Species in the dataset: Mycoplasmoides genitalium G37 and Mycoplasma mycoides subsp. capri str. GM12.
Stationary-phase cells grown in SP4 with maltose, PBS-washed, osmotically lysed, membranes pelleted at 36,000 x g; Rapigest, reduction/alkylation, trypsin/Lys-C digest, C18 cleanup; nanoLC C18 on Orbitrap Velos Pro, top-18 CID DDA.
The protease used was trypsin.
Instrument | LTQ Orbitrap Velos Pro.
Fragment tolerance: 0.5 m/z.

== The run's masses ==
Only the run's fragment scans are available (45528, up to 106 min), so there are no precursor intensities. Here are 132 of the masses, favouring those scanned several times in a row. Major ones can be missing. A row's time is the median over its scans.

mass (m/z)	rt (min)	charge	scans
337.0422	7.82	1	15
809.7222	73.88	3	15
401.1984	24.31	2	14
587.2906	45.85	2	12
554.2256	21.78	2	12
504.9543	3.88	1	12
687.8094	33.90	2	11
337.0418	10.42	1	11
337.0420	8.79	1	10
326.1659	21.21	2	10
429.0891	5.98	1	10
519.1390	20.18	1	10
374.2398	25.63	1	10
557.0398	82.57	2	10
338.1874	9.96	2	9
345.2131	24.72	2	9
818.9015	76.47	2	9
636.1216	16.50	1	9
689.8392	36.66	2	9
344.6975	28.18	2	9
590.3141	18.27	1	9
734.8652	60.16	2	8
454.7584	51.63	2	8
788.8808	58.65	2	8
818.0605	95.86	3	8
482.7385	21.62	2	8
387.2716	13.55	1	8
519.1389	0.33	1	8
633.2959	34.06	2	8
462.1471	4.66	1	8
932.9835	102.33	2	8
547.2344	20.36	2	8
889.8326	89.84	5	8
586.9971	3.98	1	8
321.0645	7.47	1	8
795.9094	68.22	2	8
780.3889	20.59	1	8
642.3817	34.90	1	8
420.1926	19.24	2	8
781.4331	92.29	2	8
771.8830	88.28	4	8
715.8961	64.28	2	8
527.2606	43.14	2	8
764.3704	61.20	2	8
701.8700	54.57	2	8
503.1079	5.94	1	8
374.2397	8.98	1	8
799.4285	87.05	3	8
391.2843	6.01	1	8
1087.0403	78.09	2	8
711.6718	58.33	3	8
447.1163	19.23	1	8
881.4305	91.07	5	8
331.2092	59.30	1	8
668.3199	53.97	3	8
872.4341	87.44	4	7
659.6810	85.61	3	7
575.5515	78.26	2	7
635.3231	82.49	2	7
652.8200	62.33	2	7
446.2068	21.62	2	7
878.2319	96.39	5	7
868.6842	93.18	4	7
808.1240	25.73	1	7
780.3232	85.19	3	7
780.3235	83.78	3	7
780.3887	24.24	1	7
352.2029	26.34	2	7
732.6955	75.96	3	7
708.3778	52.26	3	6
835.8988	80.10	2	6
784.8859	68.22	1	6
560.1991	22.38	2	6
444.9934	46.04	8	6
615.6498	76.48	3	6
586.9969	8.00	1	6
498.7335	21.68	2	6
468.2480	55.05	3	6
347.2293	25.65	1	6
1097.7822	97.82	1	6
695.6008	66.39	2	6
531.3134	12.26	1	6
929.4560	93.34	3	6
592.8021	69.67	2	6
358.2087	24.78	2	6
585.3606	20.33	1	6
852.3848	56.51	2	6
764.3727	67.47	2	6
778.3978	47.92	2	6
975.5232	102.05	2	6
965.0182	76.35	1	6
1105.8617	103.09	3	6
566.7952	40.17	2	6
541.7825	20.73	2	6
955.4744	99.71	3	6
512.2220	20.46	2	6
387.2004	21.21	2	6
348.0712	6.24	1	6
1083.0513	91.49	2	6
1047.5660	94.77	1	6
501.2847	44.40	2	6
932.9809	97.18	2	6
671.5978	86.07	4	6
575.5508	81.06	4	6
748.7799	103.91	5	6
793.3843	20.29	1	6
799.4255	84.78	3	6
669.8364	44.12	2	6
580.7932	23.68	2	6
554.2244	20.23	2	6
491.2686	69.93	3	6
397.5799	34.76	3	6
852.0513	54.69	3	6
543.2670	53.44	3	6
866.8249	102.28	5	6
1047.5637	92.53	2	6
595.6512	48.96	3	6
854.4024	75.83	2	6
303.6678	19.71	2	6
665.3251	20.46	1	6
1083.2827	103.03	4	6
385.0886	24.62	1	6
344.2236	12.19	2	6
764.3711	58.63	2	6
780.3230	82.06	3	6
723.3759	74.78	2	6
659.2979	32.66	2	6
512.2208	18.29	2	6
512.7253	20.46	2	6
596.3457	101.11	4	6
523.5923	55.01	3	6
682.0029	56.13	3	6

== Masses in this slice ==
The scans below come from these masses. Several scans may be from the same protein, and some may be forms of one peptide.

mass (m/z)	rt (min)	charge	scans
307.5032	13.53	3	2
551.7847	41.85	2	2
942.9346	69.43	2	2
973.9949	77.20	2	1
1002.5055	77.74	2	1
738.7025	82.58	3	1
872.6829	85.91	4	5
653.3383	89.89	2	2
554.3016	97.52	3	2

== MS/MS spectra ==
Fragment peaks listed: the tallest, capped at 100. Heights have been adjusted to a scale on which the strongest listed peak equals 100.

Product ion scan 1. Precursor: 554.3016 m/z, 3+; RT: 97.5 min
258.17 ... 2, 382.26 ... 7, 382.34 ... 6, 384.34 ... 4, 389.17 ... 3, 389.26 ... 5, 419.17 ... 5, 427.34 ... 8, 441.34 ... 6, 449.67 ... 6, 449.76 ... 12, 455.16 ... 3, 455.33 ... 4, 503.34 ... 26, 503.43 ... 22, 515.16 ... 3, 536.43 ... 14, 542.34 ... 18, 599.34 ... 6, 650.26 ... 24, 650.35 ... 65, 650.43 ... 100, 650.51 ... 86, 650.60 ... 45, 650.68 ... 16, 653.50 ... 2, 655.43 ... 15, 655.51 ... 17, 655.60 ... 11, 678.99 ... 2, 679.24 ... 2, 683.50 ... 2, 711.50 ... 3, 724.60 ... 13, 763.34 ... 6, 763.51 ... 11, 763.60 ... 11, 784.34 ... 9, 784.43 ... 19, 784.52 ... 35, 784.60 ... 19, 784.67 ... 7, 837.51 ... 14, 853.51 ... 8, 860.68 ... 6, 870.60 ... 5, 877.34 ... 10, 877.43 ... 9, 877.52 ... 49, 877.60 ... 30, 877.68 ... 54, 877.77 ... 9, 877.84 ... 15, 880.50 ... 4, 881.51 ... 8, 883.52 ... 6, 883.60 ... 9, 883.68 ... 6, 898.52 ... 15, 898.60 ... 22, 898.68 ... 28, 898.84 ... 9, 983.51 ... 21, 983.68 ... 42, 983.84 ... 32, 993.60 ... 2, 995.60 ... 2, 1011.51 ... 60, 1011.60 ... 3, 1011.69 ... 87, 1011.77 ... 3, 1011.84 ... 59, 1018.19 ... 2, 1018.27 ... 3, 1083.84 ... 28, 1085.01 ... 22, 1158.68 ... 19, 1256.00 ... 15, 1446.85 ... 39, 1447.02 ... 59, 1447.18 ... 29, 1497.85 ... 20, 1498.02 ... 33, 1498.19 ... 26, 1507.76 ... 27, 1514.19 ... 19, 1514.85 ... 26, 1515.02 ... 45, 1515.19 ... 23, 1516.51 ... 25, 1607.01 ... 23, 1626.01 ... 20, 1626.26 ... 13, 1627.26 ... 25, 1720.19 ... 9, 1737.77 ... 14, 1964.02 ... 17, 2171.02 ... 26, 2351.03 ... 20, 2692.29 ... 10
Assignments: 389.26 [y3 +LEK]; 503.34 [y4 +N]; 650.43 [y5 +F]; 763.51 [y6 +L]; 382.26 [y6^2]; 877.68 [y7 +N]; 653.50 [y11^2]; 427.34 [b4]; 542.34 [b5 +D]; 655.51 [b6 +L]; 784.52 [b7 +E]; 898.68 [b8 +N]; 449.76 [b8^2]; 1011.69 [b9 +L]; 1158.68 [b10 +F]; 1515.02 [b13 +NLE]; 258.17 [y2-H2O]; 860.68 [y7-NH3]; 880.50 [b8-H2O]; 881.51 [b8-NH3]; 993.60 [b9-H2O]; 1497.85 [b13-NH3]
Proposed sequence: KNLADLENLFNLEK (prob. 0.99)

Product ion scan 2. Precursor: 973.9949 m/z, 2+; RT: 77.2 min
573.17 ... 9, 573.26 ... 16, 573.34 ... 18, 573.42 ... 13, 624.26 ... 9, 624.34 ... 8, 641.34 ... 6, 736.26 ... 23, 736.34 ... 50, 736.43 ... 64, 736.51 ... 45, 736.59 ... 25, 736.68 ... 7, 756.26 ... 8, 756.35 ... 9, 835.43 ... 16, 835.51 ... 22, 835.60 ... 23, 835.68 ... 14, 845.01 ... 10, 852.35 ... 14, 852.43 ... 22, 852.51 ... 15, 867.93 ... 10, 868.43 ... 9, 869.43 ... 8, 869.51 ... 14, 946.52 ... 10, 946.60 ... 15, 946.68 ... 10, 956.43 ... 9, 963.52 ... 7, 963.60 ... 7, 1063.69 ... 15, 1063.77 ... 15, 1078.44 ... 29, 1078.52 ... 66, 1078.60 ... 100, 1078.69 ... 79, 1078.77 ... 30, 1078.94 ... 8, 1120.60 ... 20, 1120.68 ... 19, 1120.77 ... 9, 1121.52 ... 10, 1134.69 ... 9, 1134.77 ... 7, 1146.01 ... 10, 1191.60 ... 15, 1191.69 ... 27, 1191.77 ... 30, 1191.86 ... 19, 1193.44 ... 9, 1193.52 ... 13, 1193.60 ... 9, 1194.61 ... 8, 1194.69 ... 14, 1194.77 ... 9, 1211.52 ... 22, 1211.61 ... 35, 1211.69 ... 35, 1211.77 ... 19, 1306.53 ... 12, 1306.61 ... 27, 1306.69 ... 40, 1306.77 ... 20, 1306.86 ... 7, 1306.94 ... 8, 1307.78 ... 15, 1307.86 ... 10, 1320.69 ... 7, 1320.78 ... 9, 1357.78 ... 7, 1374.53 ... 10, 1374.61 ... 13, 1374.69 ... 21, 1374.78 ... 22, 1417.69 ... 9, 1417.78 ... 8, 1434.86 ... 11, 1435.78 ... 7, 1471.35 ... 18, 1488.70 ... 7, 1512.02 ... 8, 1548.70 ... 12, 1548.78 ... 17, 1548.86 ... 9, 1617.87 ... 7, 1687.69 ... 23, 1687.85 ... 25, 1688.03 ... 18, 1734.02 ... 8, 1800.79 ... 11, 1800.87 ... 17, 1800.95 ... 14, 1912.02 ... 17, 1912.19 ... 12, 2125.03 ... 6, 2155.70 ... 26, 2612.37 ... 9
Assignments: 573.34 [y5]; 736.43 [y6 +Y]; 835.60 [y7 +V]; 963.60 [y8 +Q]; 1078.60 [y9 +D]; 1191.77 [y10 +I]; 1306.69 [y11 +D]; 1434.86 [y12 +Q]; 1548.78 [y13 +N]; 867.93 [y15^2 +DA]; 641.34 [b6]; 756.35 [b7 +D]; 869.51 [b8 +I]; 1211.61 [b11 +DQV]; 1374.78 [b12 +Y]; 1488.70 [b13 +N]; 1687.85 [b15 +QA]; 1800.87 [b16 +I]; 946.60 [y8-NH3]; 1417.69 [y12-NH3]; 624.26 [b6-NH3]; 852.43 [b8-NH3]; 1193.52 [b11-H2O]; 1194.69 [b11-NH3]; 1357.78 [b12-NH3]; 1435.78 [y12 isotope]
Proposed sequence: VIDANQDIDQVYNQAIK (prob. 0.99)

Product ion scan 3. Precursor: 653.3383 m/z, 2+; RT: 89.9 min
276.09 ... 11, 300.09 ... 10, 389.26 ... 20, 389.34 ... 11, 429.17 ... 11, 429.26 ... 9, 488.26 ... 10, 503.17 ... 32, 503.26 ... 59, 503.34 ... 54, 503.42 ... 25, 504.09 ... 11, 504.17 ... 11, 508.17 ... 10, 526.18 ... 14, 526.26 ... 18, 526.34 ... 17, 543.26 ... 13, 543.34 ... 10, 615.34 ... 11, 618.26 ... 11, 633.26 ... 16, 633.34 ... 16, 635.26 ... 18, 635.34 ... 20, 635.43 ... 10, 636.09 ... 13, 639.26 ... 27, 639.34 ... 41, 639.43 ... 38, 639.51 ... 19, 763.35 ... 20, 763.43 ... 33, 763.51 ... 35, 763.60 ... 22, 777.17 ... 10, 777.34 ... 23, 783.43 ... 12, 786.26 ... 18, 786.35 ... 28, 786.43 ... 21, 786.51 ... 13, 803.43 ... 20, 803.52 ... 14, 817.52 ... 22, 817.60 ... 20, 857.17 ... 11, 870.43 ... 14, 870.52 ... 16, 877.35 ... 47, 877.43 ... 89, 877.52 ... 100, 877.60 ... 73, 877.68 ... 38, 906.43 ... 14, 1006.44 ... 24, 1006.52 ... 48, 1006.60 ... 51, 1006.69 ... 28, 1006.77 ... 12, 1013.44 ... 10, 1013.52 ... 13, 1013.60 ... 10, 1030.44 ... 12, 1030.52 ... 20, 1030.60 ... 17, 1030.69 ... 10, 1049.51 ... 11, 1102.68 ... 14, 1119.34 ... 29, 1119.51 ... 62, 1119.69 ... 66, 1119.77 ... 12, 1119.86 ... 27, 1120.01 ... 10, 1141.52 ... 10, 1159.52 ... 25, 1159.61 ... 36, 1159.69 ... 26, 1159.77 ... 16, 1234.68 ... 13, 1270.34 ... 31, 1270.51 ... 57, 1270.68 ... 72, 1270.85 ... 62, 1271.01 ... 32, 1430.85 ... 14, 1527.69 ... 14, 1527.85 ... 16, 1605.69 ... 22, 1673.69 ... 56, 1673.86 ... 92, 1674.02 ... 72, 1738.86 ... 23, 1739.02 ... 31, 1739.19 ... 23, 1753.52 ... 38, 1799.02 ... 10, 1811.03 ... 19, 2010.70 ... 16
Compared with scan 1, this peptide measures about 355.22 Da lighter. Shared peaks include scan 1's y3, y4, y6 and y7. Moved by the same mass: scan 1's b6 to 300.09 (b3 here), b7 to 429.17 (b4 here), b8 to 543.26 (b5 here), b10 to 803.43 (b7 here), b13 to 1159.61 (b10 here).
Assignments: 276.09 [y2 +EK]; 389.26 [y3 +L]; 503.26 [y4 +N]; 763.51 [y6 +LF]; 877.52 [y7 +N]; 1006.60 [y8 +E]; 1119.69 [y9 +L]; 1234.68 [y10 +D]; 300.09 [b3 +ADL]; 429.17 [b4 +E]; 543.26 [b5 +N]; 803.43 [b7 +LF]; 1030.52 [b9 +NL]; 1159.61 [b10 +E]; 633.34 [y5-NH3]; 526.26 [b5-NH3]; 639.34 [b6-NH3]; 786.35 [b7-NH3]; 1013.52 [b9-NH3]; 1141.52 [b10-H2O]
Proposed sequence: ADLENLFNLEK (prob. 0.99)

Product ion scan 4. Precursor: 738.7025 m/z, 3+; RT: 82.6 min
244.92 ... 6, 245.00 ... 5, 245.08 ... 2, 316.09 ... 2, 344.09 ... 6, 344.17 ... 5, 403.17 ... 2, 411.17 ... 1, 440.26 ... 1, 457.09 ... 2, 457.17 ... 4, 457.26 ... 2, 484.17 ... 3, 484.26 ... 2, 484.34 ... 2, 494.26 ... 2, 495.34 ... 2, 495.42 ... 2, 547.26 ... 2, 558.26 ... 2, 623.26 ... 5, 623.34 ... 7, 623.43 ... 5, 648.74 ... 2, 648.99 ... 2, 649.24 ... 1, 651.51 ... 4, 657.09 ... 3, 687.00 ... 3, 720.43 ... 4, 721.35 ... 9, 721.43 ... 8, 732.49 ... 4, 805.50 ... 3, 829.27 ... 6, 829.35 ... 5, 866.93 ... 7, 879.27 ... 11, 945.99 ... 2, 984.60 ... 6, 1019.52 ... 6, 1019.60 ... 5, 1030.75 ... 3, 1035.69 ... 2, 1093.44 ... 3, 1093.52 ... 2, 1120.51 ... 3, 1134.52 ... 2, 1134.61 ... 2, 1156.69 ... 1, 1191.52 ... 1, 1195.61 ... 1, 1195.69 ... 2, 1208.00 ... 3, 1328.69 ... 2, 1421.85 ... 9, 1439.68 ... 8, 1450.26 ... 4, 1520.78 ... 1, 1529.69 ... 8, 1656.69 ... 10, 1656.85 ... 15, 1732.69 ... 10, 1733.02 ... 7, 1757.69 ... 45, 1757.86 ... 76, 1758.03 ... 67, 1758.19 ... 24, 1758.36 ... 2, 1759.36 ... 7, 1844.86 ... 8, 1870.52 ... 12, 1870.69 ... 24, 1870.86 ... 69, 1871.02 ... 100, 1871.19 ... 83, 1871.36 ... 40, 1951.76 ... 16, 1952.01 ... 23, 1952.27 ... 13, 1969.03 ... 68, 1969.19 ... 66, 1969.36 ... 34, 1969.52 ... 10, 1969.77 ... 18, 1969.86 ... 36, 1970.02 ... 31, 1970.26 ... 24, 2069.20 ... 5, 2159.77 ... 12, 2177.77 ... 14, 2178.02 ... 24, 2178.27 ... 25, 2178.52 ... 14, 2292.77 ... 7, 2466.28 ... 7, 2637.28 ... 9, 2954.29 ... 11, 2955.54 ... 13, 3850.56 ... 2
Assignments: 623.34 [y5]; 651.51 [y11^2]; 1656.85 [y14 +QNI]; 829.27 [y14^2]; 1757.86 [y15 +T]; 879.27 [y15^2]; 1871.02 [y16 +L]; 1969.86 [y17 +V]; 244.92 [b2 +DE]; 344.09 [b3 +V]; 457.17 [b4 +L]; 558.26 [b5 +T]; 1520.78 [b13]; 1952.01 [y17-H2O]
Proposed sequence: DEVLTQNIISEYDAPEHIK (prob. 0.50)

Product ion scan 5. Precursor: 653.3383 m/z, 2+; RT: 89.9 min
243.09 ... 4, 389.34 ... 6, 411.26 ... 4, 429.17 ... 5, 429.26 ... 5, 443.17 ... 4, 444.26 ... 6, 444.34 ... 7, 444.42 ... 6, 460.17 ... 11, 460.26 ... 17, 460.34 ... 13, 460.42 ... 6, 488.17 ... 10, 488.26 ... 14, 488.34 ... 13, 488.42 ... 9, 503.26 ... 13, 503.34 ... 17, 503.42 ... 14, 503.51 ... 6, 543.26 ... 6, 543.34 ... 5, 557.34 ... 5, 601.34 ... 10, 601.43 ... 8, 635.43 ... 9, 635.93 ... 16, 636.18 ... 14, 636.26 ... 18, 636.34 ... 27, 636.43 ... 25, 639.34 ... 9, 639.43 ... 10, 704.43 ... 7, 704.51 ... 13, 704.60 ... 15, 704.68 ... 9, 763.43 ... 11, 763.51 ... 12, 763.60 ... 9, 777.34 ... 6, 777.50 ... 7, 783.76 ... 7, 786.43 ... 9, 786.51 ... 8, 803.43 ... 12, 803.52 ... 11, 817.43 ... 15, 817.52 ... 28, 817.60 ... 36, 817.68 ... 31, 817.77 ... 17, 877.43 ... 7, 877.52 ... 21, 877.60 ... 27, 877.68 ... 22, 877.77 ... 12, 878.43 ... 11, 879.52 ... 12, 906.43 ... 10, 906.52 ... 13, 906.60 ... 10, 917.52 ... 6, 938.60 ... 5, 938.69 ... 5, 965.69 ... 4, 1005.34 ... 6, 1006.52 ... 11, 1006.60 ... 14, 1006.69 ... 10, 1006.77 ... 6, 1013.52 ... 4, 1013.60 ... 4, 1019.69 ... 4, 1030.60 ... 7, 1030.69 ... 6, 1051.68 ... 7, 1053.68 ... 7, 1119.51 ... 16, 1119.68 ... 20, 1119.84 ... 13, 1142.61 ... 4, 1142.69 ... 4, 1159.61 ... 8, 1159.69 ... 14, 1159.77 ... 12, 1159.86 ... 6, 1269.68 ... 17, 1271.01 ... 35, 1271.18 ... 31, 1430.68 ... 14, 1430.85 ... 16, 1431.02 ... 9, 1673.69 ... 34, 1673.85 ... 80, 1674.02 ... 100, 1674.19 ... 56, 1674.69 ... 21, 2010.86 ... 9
The same precursor as scan 3 and at about the same time. Shared peaks include scan 3's b9, b10, y3, y4, y6, y7, y8 and y9.
Assignments: 389.34 [y3 +LEK]; 503.34 [y4 +N]; 763.51 [y6 +LF]; 877.60 [y7 +N]; 1006.60 [y8 +E]; 1119.68 [y9 +L]; 429.26 [b4]; 543.26 [b5 +N]; 803.43 [b7 +LF]; 917.52 [b8 +N]; 1030.60 [b9 +L]; 1159.69 [b10 +E]; 411.26 [b4-H2O]; 639.43 [b6-NH3]; 786.43 [b7-NH3]; 1013.60 [b9-NH3]; 1142.61 [b10-NH3]
Proposed sequence: ADLENLFNLEK (prob. 0.90)

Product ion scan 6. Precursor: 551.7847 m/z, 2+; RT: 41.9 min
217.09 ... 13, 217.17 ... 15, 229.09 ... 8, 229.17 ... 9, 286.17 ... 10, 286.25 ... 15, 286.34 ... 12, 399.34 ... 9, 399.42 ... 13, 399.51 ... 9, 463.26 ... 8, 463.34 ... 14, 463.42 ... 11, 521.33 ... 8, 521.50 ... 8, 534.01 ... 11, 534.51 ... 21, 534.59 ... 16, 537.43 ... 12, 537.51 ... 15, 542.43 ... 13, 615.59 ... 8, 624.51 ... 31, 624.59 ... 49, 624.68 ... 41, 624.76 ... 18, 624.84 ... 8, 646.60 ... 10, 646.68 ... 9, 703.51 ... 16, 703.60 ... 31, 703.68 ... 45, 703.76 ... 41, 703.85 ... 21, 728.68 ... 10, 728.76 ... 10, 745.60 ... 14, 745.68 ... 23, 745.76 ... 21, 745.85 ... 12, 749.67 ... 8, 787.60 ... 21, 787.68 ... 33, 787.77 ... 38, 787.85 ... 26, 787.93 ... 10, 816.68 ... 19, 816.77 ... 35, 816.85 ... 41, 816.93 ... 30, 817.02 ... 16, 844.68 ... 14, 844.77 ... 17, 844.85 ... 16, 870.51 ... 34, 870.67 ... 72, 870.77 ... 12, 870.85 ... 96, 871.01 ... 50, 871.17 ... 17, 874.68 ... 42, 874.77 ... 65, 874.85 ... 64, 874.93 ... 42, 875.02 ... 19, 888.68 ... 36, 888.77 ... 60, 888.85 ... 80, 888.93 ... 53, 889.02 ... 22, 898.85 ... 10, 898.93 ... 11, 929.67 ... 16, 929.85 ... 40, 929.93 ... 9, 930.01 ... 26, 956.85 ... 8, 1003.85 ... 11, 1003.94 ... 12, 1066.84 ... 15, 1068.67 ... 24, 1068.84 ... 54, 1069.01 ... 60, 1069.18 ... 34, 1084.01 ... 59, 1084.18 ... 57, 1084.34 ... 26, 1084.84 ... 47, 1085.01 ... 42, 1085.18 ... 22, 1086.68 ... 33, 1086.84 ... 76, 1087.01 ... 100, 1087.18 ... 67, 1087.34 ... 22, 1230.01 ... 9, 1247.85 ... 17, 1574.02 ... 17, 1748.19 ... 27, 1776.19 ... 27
Assignments: 745.68 [y6]; 874.77 [y7 +E]; 1003.94 [y8 +E]; 229.17 [b2 +VE]; 615.59 [b5 +EQE]; 728.68 [b6 +L]; 956.85 [b8 +ID]
Proposed sequence: VEEQELIDK (prob. 0.55)

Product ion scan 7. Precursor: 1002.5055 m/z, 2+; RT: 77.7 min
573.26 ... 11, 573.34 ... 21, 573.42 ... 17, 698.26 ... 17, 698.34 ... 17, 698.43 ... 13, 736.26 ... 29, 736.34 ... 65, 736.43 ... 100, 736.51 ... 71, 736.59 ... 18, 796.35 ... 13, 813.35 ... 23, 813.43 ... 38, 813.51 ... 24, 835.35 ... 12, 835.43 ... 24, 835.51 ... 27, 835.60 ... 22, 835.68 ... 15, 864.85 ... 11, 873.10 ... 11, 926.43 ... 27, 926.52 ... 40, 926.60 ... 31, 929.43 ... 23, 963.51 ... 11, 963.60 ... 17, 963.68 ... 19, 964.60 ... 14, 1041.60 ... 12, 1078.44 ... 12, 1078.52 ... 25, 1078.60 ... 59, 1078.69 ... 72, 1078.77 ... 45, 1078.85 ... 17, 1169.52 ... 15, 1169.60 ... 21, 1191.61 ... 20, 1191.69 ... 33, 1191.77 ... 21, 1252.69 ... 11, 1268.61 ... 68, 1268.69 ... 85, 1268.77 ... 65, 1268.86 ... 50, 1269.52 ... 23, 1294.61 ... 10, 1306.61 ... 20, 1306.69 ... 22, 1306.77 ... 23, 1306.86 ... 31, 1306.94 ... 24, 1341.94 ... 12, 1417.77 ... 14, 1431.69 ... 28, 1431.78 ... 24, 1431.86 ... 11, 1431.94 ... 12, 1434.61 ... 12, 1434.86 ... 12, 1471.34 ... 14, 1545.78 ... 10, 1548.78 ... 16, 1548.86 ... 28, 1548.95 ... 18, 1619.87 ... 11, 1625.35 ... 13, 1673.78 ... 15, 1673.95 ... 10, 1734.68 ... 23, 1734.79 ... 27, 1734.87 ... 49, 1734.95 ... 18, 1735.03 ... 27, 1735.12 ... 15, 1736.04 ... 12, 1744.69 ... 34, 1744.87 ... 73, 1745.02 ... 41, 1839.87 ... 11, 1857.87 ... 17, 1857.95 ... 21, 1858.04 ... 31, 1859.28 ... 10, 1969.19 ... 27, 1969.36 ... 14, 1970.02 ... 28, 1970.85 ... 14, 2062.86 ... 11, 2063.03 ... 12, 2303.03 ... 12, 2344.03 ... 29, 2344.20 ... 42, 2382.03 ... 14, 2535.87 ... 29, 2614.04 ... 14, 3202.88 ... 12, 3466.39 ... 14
Compared with scan 2, this peptide measures about 57.02 Da heavier. Recurring here: that scan's y6, y7, y8, y9, y10, y11, y12 and y13. Moved by the same mass: that scan's b6 to 698.34, b7 to 813.43, b8 to 926.52, b11 to 1268.69, b12 to 1431.69.
Assignments: 573.34 [y5]; 736.43 [y6 +Y]; 835.51 [y7 +V]; 963.68 [y8 +Q]; 1078.69 [y9 +D]; 1191.69 [y10 +I]; 1306.86 [y11 +D]; 1434.86 [y12 +Q]; 1548.86 [y13 +N]; 1619.87 [y14 +A]; 1734.87 [y15 +D]; 698.34 [b6]; 813.43 [b7 +D]; 926.52 [b8 +I]; 1041.60 [b9 +D]; 1169.60 [b10 +Q]; 1268.69 [b11 +V]; 1431.69 [b12 +Y]; 1545.78 [b13 +N]; 1673.78 [b14 +Q]; 1744.87 [b15 +A]; 1858.04 [b16 +I]; 1417.77 [y12-NH3]; 796.35 [b7-NH3]; 1839.87 [b16-H2O]; 964.60 [y8 isotope]
Proposed sequence: [Carbamidomethyl]-VIDANQDIDQVYNQAIK (prob. 0.70)

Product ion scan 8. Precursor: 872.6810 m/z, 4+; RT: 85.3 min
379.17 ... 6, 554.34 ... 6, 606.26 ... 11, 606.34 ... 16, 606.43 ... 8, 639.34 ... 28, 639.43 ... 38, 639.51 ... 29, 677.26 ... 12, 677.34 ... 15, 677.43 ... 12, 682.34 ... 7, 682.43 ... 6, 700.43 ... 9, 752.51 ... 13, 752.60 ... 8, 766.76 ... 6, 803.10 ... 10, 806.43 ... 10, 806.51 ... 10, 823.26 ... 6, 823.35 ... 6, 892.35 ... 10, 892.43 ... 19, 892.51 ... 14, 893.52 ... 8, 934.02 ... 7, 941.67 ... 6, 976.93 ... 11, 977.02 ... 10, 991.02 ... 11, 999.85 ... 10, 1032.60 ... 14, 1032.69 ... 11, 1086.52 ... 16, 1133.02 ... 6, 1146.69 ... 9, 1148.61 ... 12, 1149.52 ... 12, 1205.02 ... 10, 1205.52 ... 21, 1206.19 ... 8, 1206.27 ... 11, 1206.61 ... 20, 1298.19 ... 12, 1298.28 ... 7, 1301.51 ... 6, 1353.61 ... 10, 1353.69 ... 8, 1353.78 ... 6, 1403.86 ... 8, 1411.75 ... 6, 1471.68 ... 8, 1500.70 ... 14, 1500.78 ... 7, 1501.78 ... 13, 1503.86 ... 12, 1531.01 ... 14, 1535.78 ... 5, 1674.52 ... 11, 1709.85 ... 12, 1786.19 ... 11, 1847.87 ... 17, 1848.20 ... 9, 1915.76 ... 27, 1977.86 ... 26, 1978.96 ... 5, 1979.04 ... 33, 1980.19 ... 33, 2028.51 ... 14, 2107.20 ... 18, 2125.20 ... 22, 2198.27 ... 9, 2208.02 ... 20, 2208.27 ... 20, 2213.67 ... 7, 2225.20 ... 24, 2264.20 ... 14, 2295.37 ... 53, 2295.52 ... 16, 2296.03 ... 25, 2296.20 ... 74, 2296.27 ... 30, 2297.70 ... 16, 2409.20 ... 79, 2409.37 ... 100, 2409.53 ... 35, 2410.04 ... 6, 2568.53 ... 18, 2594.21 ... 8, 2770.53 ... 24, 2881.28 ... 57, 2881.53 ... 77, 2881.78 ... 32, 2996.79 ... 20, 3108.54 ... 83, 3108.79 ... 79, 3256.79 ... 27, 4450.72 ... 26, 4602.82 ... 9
Assignments: no ion series assigned
Proposed sequence: unidentified

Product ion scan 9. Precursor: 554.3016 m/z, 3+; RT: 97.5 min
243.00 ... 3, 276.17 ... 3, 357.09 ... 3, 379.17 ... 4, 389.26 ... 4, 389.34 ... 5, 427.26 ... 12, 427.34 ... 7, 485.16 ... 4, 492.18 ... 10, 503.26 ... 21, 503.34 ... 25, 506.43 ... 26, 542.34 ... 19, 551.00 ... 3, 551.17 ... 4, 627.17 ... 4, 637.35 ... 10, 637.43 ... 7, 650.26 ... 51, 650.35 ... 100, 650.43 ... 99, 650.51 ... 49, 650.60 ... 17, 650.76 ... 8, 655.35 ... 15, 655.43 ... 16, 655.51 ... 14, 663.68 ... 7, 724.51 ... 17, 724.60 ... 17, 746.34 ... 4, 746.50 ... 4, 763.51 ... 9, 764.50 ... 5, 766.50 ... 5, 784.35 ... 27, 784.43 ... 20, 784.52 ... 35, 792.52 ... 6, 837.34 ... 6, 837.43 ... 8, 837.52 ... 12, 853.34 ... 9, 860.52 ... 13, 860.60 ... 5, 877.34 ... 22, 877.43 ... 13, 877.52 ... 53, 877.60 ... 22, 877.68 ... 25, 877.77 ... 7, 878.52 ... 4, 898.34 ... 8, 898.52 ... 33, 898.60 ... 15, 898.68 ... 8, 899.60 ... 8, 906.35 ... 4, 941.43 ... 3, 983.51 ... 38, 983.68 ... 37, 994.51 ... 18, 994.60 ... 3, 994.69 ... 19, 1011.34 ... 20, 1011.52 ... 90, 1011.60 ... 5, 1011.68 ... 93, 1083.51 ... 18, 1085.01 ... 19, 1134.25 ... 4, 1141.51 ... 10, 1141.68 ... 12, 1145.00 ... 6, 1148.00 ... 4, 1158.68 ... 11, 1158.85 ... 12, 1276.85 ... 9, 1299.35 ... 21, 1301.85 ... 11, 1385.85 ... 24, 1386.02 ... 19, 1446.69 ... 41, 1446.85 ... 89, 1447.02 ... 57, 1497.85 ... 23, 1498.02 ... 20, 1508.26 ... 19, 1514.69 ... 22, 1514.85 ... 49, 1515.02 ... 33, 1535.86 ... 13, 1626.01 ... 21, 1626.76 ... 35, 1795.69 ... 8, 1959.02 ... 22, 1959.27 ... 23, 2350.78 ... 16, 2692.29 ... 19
Same precursor as scan 1 and at about the same time. Recurring here: scan 1's b9, b10, b13, y3, y4, y5, y6 and y7.
Assignments: 276.17 [y2 +EK]; 389.34 [y3 +L]; 503.34 [y4 +N]; 650.35 [y5 +F]; 763.51 [y6 +L]; 877.52 [y7 +N]; 243.00 [b2 +KN]; 427.26 [b4 +LA]; 542.34 [b5 +D]; 655.43 [b6 +L]; 784.52 [b7 +E]; 898.52 [b8 +N]; 1011.68 [b9 +L]; 506.43 [b9^2]; 1158.85 [b10 +F]; 1385.85 [b12 +NL]; 1514.85 [b13 +E]; 746.50 [y6-NH3]; 860.52 [y7-NH3]; 766.50 [b7-H2O]; 994.60 [b9-NH3]; 1141.68 [b10-NH3]; 1497.85 [b13-NH3]; 764.50 [y6 isotope]
Proposed sequence: KNLADLENLFNLEK (prob. 0.99)

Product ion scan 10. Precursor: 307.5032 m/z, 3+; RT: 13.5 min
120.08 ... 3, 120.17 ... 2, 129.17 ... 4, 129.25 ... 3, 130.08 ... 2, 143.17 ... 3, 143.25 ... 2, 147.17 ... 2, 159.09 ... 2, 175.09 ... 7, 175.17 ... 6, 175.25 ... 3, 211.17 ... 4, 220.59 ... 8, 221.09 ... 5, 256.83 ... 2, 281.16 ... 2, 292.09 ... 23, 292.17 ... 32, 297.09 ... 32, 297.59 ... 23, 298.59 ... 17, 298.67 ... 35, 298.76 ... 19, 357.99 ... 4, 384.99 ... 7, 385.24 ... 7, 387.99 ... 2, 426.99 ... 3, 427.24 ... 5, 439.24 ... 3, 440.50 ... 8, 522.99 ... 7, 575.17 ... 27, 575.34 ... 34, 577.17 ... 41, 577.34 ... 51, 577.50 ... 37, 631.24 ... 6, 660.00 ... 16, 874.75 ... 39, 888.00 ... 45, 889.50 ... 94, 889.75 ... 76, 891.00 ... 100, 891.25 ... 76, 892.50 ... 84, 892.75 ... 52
Assignments: no ion series assigned
Proposed sequence: unidentified

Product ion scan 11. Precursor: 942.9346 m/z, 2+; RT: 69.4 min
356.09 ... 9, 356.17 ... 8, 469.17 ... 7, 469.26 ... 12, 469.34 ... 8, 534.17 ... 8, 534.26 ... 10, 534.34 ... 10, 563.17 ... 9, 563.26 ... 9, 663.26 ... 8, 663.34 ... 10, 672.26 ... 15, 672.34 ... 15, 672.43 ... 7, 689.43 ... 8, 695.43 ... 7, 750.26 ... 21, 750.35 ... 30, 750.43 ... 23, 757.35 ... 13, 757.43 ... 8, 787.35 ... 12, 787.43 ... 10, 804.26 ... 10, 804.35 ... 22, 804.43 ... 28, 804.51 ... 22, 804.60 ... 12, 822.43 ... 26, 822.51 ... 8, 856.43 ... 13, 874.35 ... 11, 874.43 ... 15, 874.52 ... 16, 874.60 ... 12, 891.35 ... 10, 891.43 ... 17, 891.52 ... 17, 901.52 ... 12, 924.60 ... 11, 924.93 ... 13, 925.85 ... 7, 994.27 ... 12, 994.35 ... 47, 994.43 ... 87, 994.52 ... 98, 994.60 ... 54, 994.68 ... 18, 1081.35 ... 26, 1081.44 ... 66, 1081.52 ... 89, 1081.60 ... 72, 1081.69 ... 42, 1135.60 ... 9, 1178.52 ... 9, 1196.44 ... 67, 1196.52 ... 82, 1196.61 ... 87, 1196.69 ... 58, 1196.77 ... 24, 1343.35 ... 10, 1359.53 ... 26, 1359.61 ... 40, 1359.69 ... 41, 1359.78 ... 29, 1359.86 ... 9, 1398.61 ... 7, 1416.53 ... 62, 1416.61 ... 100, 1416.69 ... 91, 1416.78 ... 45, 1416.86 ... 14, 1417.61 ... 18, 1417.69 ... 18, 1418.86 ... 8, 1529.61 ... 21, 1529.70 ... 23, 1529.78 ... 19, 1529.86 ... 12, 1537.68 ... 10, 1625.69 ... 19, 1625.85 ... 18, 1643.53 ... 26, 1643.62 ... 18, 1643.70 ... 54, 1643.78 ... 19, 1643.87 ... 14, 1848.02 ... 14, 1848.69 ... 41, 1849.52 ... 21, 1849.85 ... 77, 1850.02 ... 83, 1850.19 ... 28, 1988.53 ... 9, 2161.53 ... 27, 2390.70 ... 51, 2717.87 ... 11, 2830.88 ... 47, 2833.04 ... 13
Assignments: no ion series assigned
Proposed sequence: not identified

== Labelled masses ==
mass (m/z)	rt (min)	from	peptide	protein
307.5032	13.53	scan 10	unlabelled	-
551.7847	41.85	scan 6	VEEQELIDK (uncertain)	Branched-chain amino acid transport system / permease component family protein (A0AAE2EIU1), if the peptide is right
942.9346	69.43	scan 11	unlabelled	-
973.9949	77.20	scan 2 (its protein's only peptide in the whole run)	VIDANQDIDQVYNQAIK	tmk (rests on one peptide)
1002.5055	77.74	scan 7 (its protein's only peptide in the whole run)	[Carbamidomethyl]-VIDANQDIDQVYNQAIK (uncertain)	tmk, if the peptide is right (rests on one peptide)
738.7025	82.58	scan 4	DEVLTQNIISEYDAPEHIK (only a guess)	Branched-chain amino acid transport system / permease component family protein (A0AAE2EIU1), if the peptide is right
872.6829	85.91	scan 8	unlabelled	-
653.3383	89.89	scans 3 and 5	ADLENLFNLEK	Branched-chain amino acid transport system / permease component family protein (A0AAE2EIU1)
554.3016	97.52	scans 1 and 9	KNLADLENLFNLEK	Branched-chain amino acid transport system / permease component family protein (A0AAE2EIU1)

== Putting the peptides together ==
- Scans 1, 3, 5 and 9: 2 peptides of Branched-chain amino acid transport system / permease component family protein (TS59_0009, A0AAE2EIU1, Mycoplasma mycoides). These scans cover residues 820-833 of its 855 residues. Scans 4 and 6 may belong here too.